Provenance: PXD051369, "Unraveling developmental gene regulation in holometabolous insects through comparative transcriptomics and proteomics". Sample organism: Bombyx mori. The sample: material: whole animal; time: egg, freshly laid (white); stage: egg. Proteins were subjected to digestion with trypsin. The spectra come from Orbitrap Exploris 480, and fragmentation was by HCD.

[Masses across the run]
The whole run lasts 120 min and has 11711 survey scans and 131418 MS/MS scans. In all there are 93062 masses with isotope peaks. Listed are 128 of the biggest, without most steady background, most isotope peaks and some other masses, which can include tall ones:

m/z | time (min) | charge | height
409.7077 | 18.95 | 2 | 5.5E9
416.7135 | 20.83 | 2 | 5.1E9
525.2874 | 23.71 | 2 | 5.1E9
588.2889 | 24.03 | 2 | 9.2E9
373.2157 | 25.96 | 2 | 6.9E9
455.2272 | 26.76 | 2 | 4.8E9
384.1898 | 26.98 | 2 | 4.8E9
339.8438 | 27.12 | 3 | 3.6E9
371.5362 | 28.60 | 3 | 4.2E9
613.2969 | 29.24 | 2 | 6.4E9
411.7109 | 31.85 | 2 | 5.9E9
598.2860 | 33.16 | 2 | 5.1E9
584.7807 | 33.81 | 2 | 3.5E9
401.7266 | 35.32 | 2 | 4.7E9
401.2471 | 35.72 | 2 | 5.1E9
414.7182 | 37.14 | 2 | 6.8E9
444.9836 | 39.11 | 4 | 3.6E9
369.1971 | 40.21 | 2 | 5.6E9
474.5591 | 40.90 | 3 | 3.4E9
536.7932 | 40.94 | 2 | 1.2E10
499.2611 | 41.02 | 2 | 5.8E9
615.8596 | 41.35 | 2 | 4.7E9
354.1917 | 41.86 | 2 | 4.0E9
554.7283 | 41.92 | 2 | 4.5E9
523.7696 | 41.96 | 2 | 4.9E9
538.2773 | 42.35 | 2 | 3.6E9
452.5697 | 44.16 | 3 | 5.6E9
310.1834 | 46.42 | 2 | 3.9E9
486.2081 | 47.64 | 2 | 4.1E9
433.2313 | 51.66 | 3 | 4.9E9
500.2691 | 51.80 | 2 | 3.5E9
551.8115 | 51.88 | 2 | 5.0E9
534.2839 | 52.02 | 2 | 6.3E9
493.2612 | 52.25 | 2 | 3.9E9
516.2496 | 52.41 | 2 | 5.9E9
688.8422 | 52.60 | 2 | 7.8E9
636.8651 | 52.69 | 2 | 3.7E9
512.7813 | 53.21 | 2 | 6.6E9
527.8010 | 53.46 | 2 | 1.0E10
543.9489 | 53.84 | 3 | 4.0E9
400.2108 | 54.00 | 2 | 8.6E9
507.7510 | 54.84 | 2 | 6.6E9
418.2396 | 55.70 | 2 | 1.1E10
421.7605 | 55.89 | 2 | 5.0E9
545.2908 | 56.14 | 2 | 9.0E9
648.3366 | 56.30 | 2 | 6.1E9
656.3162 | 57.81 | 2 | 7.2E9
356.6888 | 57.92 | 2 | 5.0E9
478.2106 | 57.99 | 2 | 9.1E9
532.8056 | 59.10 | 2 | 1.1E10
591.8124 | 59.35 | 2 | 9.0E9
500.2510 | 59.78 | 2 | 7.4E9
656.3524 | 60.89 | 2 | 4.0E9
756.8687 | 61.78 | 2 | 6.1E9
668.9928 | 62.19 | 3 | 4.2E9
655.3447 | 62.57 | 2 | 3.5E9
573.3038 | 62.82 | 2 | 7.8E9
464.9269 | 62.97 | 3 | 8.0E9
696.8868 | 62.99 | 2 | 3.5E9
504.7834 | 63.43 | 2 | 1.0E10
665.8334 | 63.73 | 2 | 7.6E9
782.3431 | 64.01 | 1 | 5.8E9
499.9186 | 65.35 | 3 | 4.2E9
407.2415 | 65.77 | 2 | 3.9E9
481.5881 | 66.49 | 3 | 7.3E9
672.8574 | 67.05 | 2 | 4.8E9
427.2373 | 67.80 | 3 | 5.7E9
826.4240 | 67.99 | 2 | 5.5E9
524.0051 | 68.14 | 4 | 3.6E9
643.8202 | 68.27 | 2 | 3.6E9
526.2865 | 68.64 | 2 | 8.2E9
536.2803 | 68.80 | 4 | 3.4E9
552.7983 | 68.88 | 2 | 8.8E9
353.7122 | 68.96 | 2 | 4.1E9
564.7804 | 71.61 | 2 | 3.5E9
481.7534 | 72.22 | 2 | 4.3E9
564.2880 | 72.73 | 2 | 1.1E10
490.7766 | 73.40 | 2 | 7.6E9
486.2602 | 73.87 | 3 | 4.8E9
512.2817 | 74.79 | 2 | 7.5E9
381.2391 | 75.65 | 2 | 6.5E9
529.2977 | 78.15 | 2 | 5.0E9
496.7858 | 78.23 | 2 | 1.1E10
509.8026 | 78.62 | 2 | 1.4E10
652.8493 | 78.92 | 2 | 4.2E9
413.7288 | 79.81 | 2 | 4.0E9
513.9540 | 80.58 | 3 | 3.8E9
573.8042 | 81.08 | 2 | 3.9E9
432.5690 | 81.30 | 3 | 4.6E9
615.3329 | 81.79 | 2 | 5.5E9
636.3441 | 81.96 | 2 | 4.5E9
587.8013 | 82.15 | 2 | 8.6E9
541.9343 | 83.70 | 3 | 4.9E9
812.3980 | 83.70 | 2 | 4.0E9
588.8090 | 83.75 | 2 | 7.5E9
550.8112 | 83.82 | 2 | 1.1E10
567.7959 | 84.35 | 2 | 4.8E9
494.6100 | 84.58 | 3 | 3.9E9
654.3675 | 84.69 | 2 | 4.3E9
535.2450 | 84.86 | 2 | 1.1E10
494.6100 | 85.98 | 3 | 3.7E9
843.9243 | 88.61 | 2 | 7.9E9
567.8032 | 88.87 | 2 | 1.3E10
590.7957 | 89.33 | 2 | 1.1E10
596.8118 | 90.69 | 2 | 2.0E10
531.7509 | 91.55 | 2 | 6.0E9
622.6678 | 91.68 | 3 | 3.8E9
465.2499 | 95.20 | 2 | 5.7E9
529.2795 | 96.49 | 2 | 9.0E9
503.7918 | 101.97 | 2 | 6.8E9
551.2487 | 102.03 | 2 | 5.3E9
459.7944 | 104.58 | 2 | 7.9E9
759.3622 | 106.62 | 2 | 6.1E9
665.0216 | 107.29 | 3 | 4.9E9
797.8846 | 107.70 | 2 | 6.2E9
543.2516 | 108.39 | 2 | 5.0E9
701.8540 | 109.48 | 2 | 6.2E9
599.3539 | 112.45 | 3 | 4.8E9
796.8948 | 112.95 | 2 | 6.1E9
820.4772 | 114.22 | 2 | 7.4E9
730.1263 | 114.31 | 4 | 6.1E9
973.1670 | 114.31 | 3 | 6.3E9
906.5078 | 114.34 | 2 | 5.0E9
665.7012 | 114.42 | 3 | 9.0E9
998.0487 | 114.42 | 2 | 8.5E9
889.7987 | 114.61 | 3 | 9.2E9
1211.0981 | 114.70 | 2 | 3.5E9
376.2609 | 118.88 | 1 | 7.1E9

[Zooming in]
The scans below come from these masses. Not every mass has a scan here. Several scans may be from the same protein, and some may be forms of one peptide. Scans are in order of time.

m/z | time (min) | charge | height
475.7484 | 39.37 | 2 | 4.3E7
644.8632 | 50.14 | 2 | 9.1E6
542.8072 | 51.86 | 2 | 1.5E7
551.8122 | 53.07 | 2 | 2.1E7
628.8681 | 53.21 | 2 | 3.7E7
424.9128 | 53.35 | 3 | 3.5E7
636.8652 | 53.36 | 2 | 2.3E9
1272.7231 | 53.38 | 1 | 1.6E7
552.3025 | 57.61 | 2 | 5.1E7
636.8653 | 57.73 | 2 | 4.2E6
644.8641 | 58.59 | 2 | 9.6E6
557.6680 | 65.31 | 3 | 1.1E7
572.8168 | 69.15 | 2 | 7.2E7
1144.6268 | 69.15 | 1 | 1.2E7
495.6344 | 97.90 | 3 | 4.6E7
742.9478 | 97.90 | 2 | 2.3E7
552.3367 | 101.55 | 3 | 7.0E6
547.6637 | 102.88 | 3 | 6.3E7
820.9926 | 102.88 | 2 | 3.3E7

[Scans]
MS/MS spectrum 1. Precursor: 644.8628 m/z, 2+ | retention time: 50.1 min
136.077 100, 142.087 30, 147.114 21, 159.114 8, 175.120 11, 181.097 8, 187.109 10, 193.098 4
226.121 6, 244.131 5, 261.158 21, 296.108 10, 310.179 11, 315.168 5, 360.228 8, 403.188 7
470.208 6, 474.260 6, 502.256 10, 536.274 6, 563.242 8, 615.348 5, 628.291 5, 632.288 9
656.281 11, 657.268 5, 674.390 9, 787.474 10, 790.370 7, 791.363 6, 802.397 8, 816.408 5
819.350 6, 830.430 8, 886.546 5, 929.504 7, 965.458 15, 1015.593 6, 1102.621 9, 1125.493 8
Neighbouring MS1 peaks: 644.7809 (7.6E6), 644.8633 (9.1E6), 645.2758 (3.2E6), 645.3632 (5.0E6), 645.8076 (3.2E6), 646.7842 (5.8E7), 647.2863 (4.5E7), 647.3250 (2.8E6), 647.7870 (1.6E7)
Identified fragments: 147.114 [y1 +K], 261.158 [y2 +N], 360.228 [y3 +V], 674.390 [y6 +TNV], 787.474 [y7 +I], 886.546 [y8 +V], 1015.593 [y9 +E], 1102.621 [y10 +S], 403.188 [b3 +K[+58.0055]SE], 502.256 [b4 +V], 615.348 [b5 +I], 830.430 [b7 +TN], 929.504 [b8 +V], 244.131 [y2-17], 159.114 [a1], 474.260 [a4], 315.168 [int. TNV]
Peptide candidates:
1) K[+58.0055]SEVITNVVNK - 75%
Protein: Low molecular mass lipoprotein 3 (LP3, Q00802) (or a close relative), if the peptide is right

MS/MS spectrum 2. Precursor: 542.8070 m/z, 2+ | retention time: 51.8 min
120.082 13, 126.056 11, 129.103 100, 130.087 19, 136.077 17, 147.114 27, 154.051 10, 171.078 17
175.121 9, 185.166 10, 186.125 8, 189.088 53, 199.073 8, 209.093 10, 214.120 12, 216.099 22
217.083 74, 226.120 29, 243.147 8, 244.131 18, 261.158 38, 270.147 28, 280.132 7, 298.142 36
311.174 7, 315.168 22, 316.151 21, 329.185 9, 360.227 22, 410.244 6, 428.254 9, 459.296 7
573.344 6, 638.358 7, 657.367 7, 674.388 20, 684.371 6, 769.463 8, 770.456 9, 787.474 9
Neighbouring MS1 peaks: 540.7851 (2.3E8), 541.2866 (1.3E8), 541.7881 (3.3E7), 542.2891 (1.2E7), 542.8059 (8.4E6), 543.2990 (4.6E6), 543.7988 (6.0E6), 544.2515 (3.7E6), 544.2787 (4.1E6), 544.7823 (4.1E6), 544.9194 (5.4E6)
Identified fragments: 147.114 [y1 +K], 261.158 [y2 +N], 360.227 [y3 +V], 459.296 [y4 +V], 573.344 [y5 +N], 674.388 [y6 +T], 787.474 [y7 +I], 199.073 [b2 +S[-18.0106]E], 298.142 [b3 +V], 129.103 [y1-18], 130.087 [y1-17], 243.147 [y2-18], 244.131 [y2-17], 657.367 [y6-17], 329.185 [y6-17^2], 769.463 [y7-18], 280.132 [b3-18], 171.078 [a2], 270.147 [a3], 315.168 [int. TNV], 428.254 [int. VITN]
Peptide candidates:
1) S[-18.0106]EVITNVVNK - 20%
2) SE[-18.0106]VITNVVNK - 15%
Localization is not certain.
Protein: Low molecular mass lipoprotein 3 (LP3, Q00802) (or a close relative), if the peptide is right

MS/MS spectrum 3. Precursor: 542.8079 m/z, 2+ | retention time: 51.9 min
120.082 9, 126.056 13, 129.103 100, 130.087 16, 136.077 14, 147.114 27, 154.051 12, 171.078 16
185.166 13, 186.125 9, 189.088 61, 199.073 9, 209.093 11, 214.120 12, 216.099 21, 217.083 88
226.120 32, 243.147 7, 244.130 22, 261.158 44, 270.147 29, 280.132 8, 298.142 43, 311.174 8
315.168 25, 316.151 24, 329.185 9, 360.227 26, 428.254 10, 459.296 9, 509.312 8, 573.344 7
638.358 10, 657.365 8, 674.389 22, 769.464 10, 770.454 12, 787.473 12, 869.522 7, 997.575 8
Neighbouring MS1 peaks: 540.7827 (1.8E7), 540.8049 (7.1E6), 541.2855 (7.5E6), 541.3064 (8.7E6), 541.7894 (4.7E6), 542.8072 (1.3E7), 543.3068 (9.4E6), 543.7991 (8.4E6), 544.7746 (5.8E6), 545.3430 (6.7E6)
Identified fragments: 147.114 [y1 +K], 261.158 [y2 +N], 360.227 [y3 +V], 459.296 [y4 +V], 573.344 [y5 +N], 674.389 [y6 +T], 787.473 [y7 +I], 199.073 [b2 +S[-18.0106]E], 298.142 [b3 +V], 129.103 [y1-18], 130.087 [y1-17], 243.147 [y2-18], 244.130 [y2-17], 657.365 [y6-17], 329.185 [y6-17^2], 769.464 [y7-18], 869.522 [y8-17], 997.575 [y9-18], 280.132 [b3-18], 171.078 [a2], 270.147 [a3], 186.125 [int. NV-28], 214.120 [int. NV], 216.099 [int. TN], 315.168 [int. TNV], 428.254 [int. VITN]
Peptide candidates:
1) S[-18.0106]EVITNVVNK - 15%
2) SE[-18.0106]VITNVVNK - 15%
Localization is not certain.
Protein: Low molecular mass lipoprotein 3 (LP3, Q00802) (or a close relative), if the peptide is right

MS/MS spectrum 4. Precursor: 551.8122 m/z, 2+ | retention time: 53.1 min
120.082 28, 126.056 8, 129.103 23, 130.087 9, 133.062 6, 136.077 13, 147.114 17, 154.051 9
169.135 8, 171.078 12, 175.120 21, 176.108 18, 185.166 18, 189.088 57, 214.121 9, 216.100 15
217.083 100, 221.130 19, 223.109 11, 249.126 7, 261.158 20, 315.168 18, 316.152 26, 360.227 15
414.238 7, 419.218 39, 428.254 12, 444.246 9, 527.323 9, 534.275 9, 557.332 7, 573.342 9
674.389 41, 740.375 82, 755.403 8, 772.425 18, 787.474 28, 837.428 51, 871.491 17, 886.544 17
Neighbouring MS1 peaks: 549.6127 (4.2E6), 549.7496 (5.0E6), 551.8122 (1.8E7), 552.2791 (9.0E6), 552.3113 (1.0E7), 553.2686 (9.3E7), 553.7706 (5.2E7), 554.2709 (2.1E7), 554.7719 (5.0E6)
Identified fragments: 147.114 [y1 +K], 261.158 [y2 +N], 360.227 [y3 +V], 573.342 [y5 +NV], 674.389 [y6 +T], 787.474 [y7 +I], 886.544 [y8 +V], 217.083 [b2 +SE], 316.152 [b3 +V], 129.103 [y1-18], 130.087 [y1-17], 189.088 [a2], 315.168 [int. TNV], 414.238 [int. TNVV], 428.254 [int. VITN]
Peptide candidates:
1) SEVITNVVNK - 99%
Protein: Low molecular mass lipoprotein 3 (LP3, Q00802) (or a close relative)

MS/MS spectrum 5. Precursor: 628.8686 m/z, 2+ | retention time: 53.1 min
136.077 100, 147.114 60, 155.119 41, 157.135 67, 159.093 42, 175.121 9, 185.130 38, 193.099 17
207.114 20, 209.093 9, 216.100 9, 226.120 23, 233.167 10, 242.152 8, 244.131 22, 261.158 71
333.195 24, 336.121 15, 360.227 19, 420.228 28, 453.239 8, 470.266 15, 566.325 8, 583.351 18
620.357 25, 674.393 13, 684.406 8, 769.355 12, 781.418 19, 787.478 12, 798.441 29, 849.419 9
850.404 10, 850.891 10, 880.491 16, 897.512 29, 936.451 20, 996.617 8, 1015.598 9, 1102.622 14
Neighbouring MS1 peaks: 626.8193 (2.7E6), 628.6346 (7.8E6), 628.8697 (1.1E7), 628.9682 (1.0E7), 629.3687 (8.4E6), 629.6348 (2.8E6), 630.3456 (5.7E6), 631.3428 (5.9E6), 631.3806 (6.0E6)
Relative to scan 4, this peptide measures about 154.11 Da heavier. Recurring here: that scan's y1, y2, y3, y6 and y7. Shifted by that mass: that scan's b3 to 470.266 (b4 here).
Identified fragments: 147.114 [y1 +K], 261.158 [y2 +N], 360.227 [y3 +V], 674.393 [y6 +TNV], 787.478 [y7 +I], 1102.622 [y10 +SEV], 155.119 [b1 +[+26.0157]-K], 242.152 [b2 +S], 470.266 [b4 +EV], 583.351 [b5 +I], 798.441 [b7 +TN], 897.512 [b8 +V], 244.131 [y2-17], 453.239 [b4-17], 566.325 [b5-17], 781.418 [b7-17], 880.491 [b8-17], 620.357 [prec-17^2], 216.100 [int. TN]
Peptide candidates:
1) [+26.0157]-KSEVITNVVNK - 90%
Protein: Low molecular mass lipoprotein 3 (LP3, Q00802) (or a close relative)

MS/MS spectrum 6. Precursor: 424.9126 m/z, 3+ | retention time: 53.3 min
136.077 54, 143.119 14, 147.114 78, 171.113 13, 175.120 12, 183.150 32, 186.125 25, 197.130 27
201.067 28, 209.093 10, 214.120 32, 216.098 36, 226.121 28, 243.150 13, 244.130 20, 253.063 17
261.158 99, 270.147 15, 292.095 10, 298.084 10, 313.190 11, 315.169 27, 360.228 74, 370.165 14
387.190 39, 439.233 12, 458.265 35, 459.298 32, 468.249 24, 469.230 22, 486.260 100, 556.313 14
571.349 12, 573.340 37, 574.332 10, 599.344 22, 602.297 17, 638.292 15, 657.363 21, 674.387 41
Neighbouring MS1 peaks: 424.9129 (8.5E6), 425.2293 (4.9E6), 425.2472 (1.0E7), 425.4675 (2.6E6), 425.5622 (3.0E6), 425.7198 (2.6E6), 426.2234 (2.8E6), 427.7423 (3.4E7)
Compared with scan 5, this peptide measures about 15.99 Da heavier. The peaks in common include scan 5's y1, y2, y3 and y6. Shifted by that mass: scan 5's b1 to 171.113, b4 to 486.260, b5 to 599.344.
Identified fragments: 147.114 [y1 +K], 261.158 [y2 +N], 360.228 [y3 +V], 459.298 [y4 +V], 573.340 [y5 +N], 674.387 [y6 +T], 171.113 [b1 +[+42.0106]-K], 387.190 [b3 +SE], 486.260 [b4 +V], 599.344 [b5 +I], 244.130 [y2-17], 556.313 [y5-17], 657.363 [y6-17], 370.165 [b3-17], 468.249 [b4-18], 469.230 [b4-17], 143.119 [a1], 458.265 [a4], 571.349 [a5], 186.125 [int. NV-28], 214.120 [int. NV], 216.098 [int. TN], 313.190 [int. NVV], 315.169 [int. TNV]
Peptide candidates:
1) [+42.0106]-KSEVITNVVNK - 90%
Protein: Low molecular mass lipoprotein 3 (LP3, Q00802) (or a close relative)

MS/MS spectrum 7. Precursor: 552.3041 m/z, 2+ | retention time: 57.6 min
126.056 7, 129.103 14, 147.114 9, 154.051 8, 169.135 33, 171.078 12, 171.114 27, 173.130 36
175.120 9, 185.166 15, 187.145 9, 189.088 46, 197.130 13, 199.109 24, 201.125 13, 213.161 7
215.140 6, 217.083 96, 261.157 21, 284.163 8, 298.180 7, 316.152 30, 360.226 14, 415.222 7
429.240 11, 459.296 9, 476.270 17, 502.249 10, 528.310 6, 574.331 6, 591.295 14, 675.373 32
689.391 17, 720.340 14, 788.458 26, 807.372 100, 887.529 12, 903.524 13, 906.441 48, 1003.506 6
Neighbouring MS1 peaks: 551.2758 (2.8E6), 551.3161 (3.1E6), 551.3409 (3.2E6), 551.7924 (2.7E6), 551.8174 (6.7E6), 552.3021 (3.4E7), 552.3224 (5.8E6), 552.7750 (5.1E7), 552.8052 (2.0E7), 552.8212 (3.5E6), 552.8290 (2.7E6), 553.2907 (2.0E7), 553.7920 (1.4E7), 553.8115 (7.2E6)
Against scan 4, this peptide measures about 0.98 Da heavier. Recurring here: that scan's b2, b3, y1, y2 and y3. Moved by the same mass: that scan's y6 to 675.373, y7 to 788.458, y8 to 887.529.
Identified fragments: 147.114 [y1 +K], 261.157 [y2 +N], 360.226 [y3 +V], 459.296 [y4 +V], 675.373 [y6 +TN[+0.9840]], 788.458 [y7 +I], 887.529 [y8 +V], 217.083 [b2 +SE], 316.152 [b3 +V], 429.240 [b4 +I], 129.103 [y1-18], 189.088 [a2], 415.222 [int. TN[+0.9840]VV]
Peptide candidates:
1) SEVITN[+0.9840]VVNK - 99%
Protein: Low molecular mass lipoprotein 3 (LP3, Q00802) (or a close relative)

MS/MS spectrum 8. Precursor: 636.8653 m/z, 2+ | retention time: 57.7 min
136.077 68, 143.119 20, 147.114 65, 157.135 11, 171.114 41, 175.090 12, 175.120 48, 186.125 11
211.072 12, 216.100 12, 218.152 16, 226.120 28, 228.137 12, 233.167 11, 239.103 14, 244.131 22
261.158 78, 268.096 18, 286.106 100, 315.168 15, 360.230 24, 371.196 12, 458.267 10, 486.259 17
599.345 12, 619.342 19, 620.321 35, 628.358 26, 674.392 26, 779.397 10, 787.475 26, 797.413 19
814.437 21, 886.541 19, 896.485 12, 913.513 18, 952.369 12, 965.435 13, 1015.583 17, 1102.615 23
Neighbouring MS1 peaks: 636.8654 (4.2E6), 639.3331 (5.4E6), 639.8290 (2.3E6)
Same neutral mass as scan 6, at another charge, but 4 min later. The peaks in common include scan 6's b1, b4, b5, y1, y2, y3 and y6.
Identified fragments: 147.114 [y1 +K], 261.158 [y2 +N], 360.230 [y3 +V], 674.392 [y6 +TNV], 787.475 [y7 +I], 886.541 [y8 +V], 1015.583 [y9 +E], 1102.615 [y10 +S], 171.114 [b1 +[+42.0106]-K], 486.259 [b4 +SEV], 599.345 [b5 +I], 814.437 [b7 +TN], 913.513 [b8 +V], 244.131 [y2-17], 797.413 [b7-17], 896.485 [b8-17], 143.119 [a1], 458.267 [a4], 628.358 [prec-17^2], 216.100 [int. TN], 315.168 [int. TNV]
Peptide candidates:
1) [+42.0106]-KSEVITNVVNK - 90%
Protein: Low molecular mass lipoprotein 3 (LP3, Q00802) (or a close relative)

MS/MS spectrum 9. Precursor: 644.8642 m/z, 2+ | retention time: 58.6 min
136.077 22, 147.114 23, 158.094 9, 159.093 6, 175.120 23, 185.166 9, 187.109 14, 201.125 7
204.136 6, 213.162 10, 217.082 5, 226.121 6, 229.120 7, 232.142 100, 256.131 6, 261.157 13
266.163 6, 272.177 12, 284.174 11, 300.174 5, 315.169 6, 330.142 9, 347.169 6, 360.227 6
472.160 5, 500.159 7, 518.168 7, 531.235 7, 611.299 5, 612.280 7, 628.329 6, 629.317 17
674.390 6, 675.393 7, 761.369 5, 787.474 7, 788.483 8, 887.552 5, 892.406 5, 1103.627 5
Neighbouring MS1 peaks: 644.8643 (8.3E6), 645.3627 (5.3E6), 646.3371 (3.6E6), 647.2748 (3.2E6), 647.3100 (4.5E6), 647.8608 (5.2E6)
Identified fragments: 147.114 [y1 +K], 261.157 [y2 +N], 360.227 [y3 +V], 674.390 [y6 +TNV], 787.474 [y7 +I], 256.131 [b2-18]
Peptide candidates:
1) K[+58.0055]SEVITNVVNK - 40%
Protein: Low molecular mass lipoprotein 3 (LP3, Q00802) (or a close relative), if the peptide is right

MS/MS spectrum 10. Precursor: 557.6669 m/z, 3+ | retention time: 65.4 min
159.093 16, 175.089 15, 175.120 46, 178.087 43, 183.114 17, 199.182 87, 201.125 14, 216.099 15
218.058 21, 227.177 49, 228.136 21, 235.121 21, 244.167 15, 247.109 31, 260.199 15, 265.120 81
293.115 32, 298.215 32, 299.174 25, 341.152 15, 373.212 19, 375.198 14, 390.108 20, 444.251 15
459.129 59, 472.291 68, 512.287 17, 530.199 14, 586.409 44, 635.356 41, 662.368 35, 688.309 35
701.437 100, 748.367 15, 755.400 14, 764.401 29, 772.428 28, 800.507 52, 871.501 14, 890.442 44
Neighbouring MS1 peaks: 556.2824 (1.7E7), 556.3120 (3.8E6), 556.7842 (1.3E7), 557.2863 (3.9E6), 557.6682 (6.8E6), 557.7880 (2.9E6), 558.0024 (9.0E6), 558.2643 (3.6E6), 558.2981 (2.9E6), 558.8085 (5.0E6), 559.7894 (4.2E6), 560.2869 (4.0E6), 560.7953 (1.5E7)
Identified fragments: 175.120 [y1 +R], 701.437 [y5], 800.507 [y6 +V], 444.251 [b4], 772.428 [b7 +ITN], 871.501 [b8 +V], 755.400 [b7-17]
Peptide candidates:
1) KSEVITNVVNK[+58.0055]LIR - 35%
Protein: Low molecular mass lipoprotein 3 (LP3, Q00802) (or a close relative), if the peptide is right

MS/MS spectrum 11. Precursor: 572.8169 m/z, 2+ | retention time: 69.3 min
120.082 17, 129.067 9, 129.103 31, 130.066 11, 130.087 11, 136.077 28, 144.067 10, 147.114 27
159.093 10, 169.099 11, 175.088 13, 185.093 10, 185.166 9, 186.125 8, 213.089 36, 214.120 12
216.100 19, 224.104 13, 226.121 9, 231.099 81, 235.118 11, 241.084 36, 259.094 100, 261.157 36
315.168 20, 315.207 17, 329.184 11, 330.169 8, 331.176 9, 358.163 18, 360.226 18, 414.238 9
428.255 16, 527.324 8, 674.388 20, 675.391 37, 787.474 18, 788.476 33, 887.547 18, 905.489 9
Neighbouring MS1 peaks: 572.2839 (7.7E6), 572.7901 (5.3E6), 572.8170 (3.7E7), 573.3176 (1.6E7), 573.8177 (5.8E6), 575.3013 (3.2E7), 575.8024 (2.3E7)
Compared with scan 4, this peptide measures about 42.01 Da heavier. The peaks in common include that scan's y1, y2, y3, y6 and y7. Moved by the same mass: scan 4's b2 to 259.094, b3 to 358.163.
Identified fragments: 147.114 [y1 +K], 261.157 [y2 +N], 360.226 [y3 +V], 674.388 [y6 +TNV], 787.474 [y7 +I], 259.094 [b2 +[+42.0106]-SE], 358.163 [b3 +V], 129.103 [y1-18], 130.087 [y1-17], 329.184 [y6-17^2], 241.084 [b2-18], 231.099 [a2], 330.169 [a3], 186.125 [int. NV-28], 214.120 [int. NV], 216.100 [int. TN], 315.168 [int. TNV], 414.238 [int. TNVV], 428.255 [int. VITN]
Peptide candidates:
1) [+42.0106]-SEVITNVVNK - 90%
Protein: Low molecular mass lipoprotein 3 (LP3, Q00802) (or a close relative)

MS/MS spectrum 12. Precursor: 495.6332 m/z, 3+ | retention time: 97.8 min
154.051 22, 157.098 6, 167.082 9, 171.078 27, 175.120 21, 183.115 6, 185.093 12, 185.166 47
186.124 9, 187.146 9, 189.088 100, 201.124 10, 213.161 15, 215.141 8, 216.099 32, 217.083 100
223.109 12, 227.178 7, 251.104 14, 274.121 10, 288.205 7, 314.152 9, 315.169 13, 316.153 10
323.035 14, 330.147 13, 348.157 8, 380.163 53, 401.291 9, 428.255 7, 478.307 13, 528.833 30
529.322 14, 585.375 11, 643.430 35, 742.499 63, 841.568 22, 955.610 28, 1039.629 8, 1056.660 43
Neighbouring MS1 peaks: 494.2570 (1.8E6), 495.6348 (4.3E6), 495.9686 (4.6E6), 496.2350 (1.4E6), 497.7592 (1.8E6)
Relative to scan 4, the neutral mass is about 382.27 Da heavier. Shared peaks include scan 4's b2 and b3. Moved by the same mass: scan 4's y2 to 643.430 (y5 here), y3 to 742.499 (y6 here), y5 to 955.610 (y8 here), y6 to 1056.660 (y9 here).
Identified fragments: 175.120 [y1 +R], 288.205 [y2 +I], 401.291 [y3 +L], 643.430 [y5 +NK], 742.499 [y6 +V], 841.568 [y7 +V], 955.610 [y8 +N], 478.307 [y8^2], 1056.660 [y9 +T], 528.833 [y9^2], 585.375 [y10^2 +I], 217.083 [b2 +SE], 316.153 [b3 +V], 1039.629 [y9-17], 189.088 [a2], 185.166 [int. VI-28], 187.146 [int. IT-28], 213.161 [int. VI], 215.141 [int. IT], 216.099 [int. TN], 227.178 [int. LI], 315.169 [int. TNV], 428.255 [int. VITN]
Peptide candidates:
1) SEVITNVVNKLIR - 99%
Protein: Low molecular mass lipoprotein 3 (LP3, Q00802) (or a close relative)

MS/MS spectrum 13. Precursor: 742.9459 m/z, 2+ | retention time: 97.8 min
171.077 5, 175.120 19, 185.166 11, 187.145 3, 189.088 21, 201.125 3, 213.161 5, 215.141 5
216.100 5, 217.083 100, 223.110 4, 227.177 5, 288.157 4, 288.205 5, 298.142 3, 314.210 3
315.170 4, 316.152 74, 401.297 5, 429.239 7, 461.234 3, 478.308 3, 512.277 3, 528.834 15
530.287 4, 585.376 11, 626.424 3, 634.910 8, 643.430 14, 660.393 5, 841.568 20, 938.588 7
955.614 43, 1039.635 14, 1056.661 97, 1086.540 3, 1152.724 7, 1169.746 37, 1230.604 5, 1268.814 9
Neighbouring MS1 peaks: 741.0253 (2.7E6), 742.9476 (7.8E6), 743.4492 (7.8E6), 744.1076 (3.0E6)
The same neutral mass as scan 12, in a different charge state and at about the same time. Recurring here: scan 12's y2, y5, y7, y8, y8^2, y9, y9^2 and y10^2.
Identified fragments: 175.120 [y1 +R], 288.205 [y2 +I], 643.430 [y5 +NKL], 841.568 [y7 +VV], 955.614 [y8 +N], 478.308 [y8^2], 1056.661 [y9 +T], 528.834 [y9^2], 1169.746 [y10 +I], 585.376 [y10^2], 1268.814 [y11 +V], 634.910 [y11^2], 217.083 [b2 +SE], 316.152 [b3 +V], 429.239 [b4 +I], 530.287 [b5 +T], 938.588 [y8-17], 1039.635 [y9-17], 1152.724 [y10-17], 298.142 [b3-18], 512.277 [b5-18], 189.088 [a2], 288.157 [a3], 185.166 [int. VI-28], 187.145 [int. IT-28], 213.161 [int. VI], 215.141 [int. IT], 216.100 [int. TN], 227.177 [int. LI], 314.210 [int. VIT], 315.170 [int. TNV]
Peptide candidates:
1) SEVITNVVNKLIR - 99%
Protein: Low molecular mass lipoprotein 3 (LP3, Q00802) (or a close relative)

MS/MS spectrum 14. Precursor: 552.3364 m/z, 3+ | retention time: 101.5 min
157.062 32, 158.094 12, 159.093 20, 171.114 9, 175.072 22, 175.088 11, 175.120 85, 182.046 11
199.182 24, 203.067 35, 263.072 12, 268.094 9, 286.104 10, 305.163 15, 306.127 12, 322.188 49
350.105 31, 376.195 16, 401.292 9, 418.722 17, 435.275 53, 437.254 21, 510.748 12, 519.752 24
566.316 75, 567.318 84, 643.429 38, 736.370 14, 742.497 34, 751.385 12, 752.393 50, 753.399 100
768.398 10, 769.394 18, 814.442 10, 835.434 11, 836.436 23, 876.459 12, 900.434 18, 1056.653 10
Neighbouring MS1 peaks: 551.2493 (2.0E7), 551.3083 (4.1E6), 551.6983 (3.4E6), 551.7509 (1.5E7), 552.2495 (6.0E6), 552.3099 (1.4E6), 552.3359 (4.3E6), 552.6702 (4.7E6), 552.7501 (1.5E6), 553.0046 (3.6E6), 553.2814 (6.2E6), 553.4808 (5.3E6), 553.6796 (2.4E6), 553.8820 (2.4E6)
Against scan 8, the neutral mass is about 382.27 Da heavier. Shared peaks include scan 8's b1 and b7. Moved by the same mass: that scan's y2 to 643.429 (y5 here), y3 to 742.497 (y6 here), y6 to 1056.653 (y9 here).
Identified fragments: 175.120 [y1 +R], 401.292 [y3 +LI], 643.429 [y5 +NK], 742.497 [y6 +V], 1056.653 [y9 +TNV], 171.114 [b1 +[+42.0106]-K], 814.442 [b7], 158.094 [y1-17]
Peptide candidates:
1) [+42.0106]-KSEVITNVVNKLIR - 80%
2) K[+42.0106]SEVITNVVNKLIR - 5%
Localization is not certain.
Protein: Low molecular mass lipoprotein 3 (LP3, Q00802) (or a close relative)

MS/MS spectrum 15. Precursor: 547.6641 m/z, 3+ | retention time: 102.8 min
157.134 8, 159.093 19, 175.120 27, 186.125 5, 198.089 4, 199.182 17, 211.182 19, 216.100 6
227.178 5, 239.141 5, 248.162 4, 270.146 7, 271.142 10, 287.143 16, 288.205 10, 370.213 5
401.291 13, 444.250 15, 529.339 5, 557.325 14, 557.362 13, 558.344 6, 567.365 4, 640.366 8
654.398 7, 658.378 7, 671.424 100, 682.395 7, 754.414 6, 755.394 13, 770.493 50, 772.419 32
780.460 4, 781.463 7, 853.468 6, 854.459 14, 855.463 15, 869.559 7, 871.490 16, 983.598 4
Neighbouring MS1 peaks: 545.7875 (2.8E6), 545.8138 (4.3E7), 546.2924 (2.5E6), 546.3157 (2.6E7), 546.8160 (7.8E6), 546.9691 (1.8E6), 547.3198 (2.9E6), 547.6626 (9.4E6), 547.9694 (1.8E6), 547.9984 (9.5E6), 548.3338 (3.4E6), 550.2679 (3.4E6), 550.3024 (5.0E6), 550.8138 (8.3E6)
Relative to scan 12, the neutral mass is about 156.09 Da heavier. Shared peaks include scan 12's y1, y2 and y3.
Identified fragments: 175.120 [y1 +R], 288.205 [y2 +I], 401.291 [y3 +L], 671.424 [y5 +NK[+27.9949]], 770.493 [y6 +V], 869.559 [y7 +V], 983.598 [y8 +N], 444.250 [b4], 557.325 [b5 +I], 658.378 [b6 +T], 772.419 [b7 +N], 871.490 [b8 +V], 654.398 [y5-17], 640.366 [b6-18], 754.414 [b7-18], 755.394 [b7-17], 853.468 [b8-18], 854.459 [b8-17], 529.339 [a5], 198.089 [int. TN-18], 199.182 [int. LI-28], 216.100 [int. TN], 227.178 [int. LI], 271.142 [int. NK[+27.9949]], 370.213 [int. VNK[+27.9949]], 855.463 [b8-17 iso1]
Peptide candidates:
1) KSEVITNVVNK[+27.9949]LIR - 90%
Protein: Low molecular mass lipoprotein 3 (LP3, Q00802) (or a close relative)

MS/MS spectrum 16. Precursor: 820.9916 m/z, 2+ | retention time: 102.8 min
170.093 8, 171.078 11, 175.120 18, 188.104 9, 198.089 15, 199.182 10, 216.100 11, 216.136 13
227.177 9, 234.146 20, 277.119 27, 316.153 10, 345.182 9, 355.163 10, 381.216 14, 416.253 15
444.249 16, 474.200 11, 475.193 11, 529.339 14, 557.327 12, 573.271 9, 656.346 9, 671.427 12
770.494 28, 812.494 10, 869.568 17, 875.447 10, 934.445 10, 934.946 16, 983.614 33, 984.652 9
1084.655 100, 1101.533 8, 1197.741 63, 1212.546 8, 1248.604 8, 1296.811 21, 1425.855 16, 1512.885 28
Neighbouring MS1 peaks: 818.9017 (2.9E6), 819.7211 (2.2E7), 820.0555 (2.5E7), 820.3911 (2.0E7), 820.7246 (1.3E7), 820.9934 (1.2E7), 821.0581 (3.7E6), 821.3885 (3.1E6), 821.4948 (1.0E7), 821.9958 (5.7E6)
Same neutral mass as scan 15, at another charge and at about the same time. The peaks in common include scan 15's b4, y1, y5, y6, y7 and y8.
Identified fragments: 175.120 [y1 +R], 671.427 [y5], 770.494 [y6 +V], 869.568 [y7 +V], 983.614 [y8 +N], 1084.655 [y9 +T], 1197.741 [y10 +I], 1296.811 [y11 +V], 1425.855 [y12 +E], 1512.885 [y13 +S], 216.136 [b2 +KS], 345.182 [b3 +E], 444.249 [b4 +V], 416.253 [a4], 188.104 [int. TN-28], 198.089 [int. TN-18], 199.182 [int. LI-28], 216.100 [int. TN], 227.177 [int. LI], 316.153 [int. SEV]
Peptide candidates:
1) KSEVITNVVNK[+27.9949]LIR - 90%
Protein: Low molecular mass lipoprotein 3 (LP3, Q00802) (or a close relative)

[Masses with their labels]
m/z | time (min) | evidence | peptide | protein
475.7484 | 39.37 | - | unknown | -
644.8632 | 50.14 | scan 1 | K[+58.0055]SEVITNVVNK (uncertain) | LP3 (or a close relative), if the peptide is right
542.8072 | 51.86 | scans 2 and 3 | S[-18.0106]EVITNVVNK (only a guess) | LP3 (or a close relative), if the peptide is right
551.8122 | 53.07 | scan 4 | SEVITNVVNK | LP3 (or a close relative)
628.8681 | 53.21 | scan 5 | [+26.0157]-KSEVITNVVNK | LP3 (or a close relative)
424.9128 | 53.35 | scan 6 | [+42.0106]-KSEVITNVVNK | LP3 (or a close relative)
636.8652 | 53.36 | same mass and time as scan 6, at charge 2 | [+42.0106]-KSEVITNVVNK | LP3 (or a close relative)
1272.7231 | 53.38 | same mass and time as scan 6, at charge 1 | [+42.0106]-KSEVITNVVNK | LP3 (or a close relative)
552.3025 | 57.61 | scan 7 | SEVITN[+0.9840]VVNK | LP3 (or a close relative)
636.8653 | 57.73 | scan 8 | [+42.0106]-KSEVITNVVNK | LP3 (or a close relative)
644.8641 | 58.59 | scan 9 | K[+58.0055]SEVITNVVNK (only a guess) | LP3 (or a close relative), if the peptide is right
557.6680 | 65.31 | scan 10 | KSEVITNVVNK[+58.0055]LIR (only a guess) | LP3 (or a close relative), if the peptide is right
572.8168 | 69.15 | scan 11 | [+42.0106]-SEVITNVVNK | LP3 (or a close relative)
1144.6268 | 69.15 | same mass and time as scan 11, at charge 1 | [+42.0106]-SEVITNVVNK | LP3 (or a close relative)
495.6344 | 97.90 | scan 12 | SEVITNVVNKLIR | LP3 (or a close relative)
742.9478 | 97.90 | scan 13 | SEVITNVVNKLIR | LP3 (or a close relative)
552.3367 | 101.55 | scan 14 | [+42.0106]-KSEVITNVVNKLIR (site uncertain) | LP3 (or a close relative)
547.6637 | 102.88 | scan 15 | KSEVITNVVNK[+27.9949]LIR | LP3 (or a close relative)
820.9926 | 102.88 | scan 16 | KSEVITNVVNK[+27.9949]LIR | LP3 (or a close relative)

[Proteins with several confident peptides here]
- Scans 4, 5, 6, 7, 8, 11, 12, 13, 14, 15 and 16: 4 peptides of Low molecular mass lipoprotein 3 (LP3, Q00802). These scans cover residues 55-68 of its 256 residues. Each could also come from a close relative. Scans 1, 2, 3, 9 and 10 may belong here too.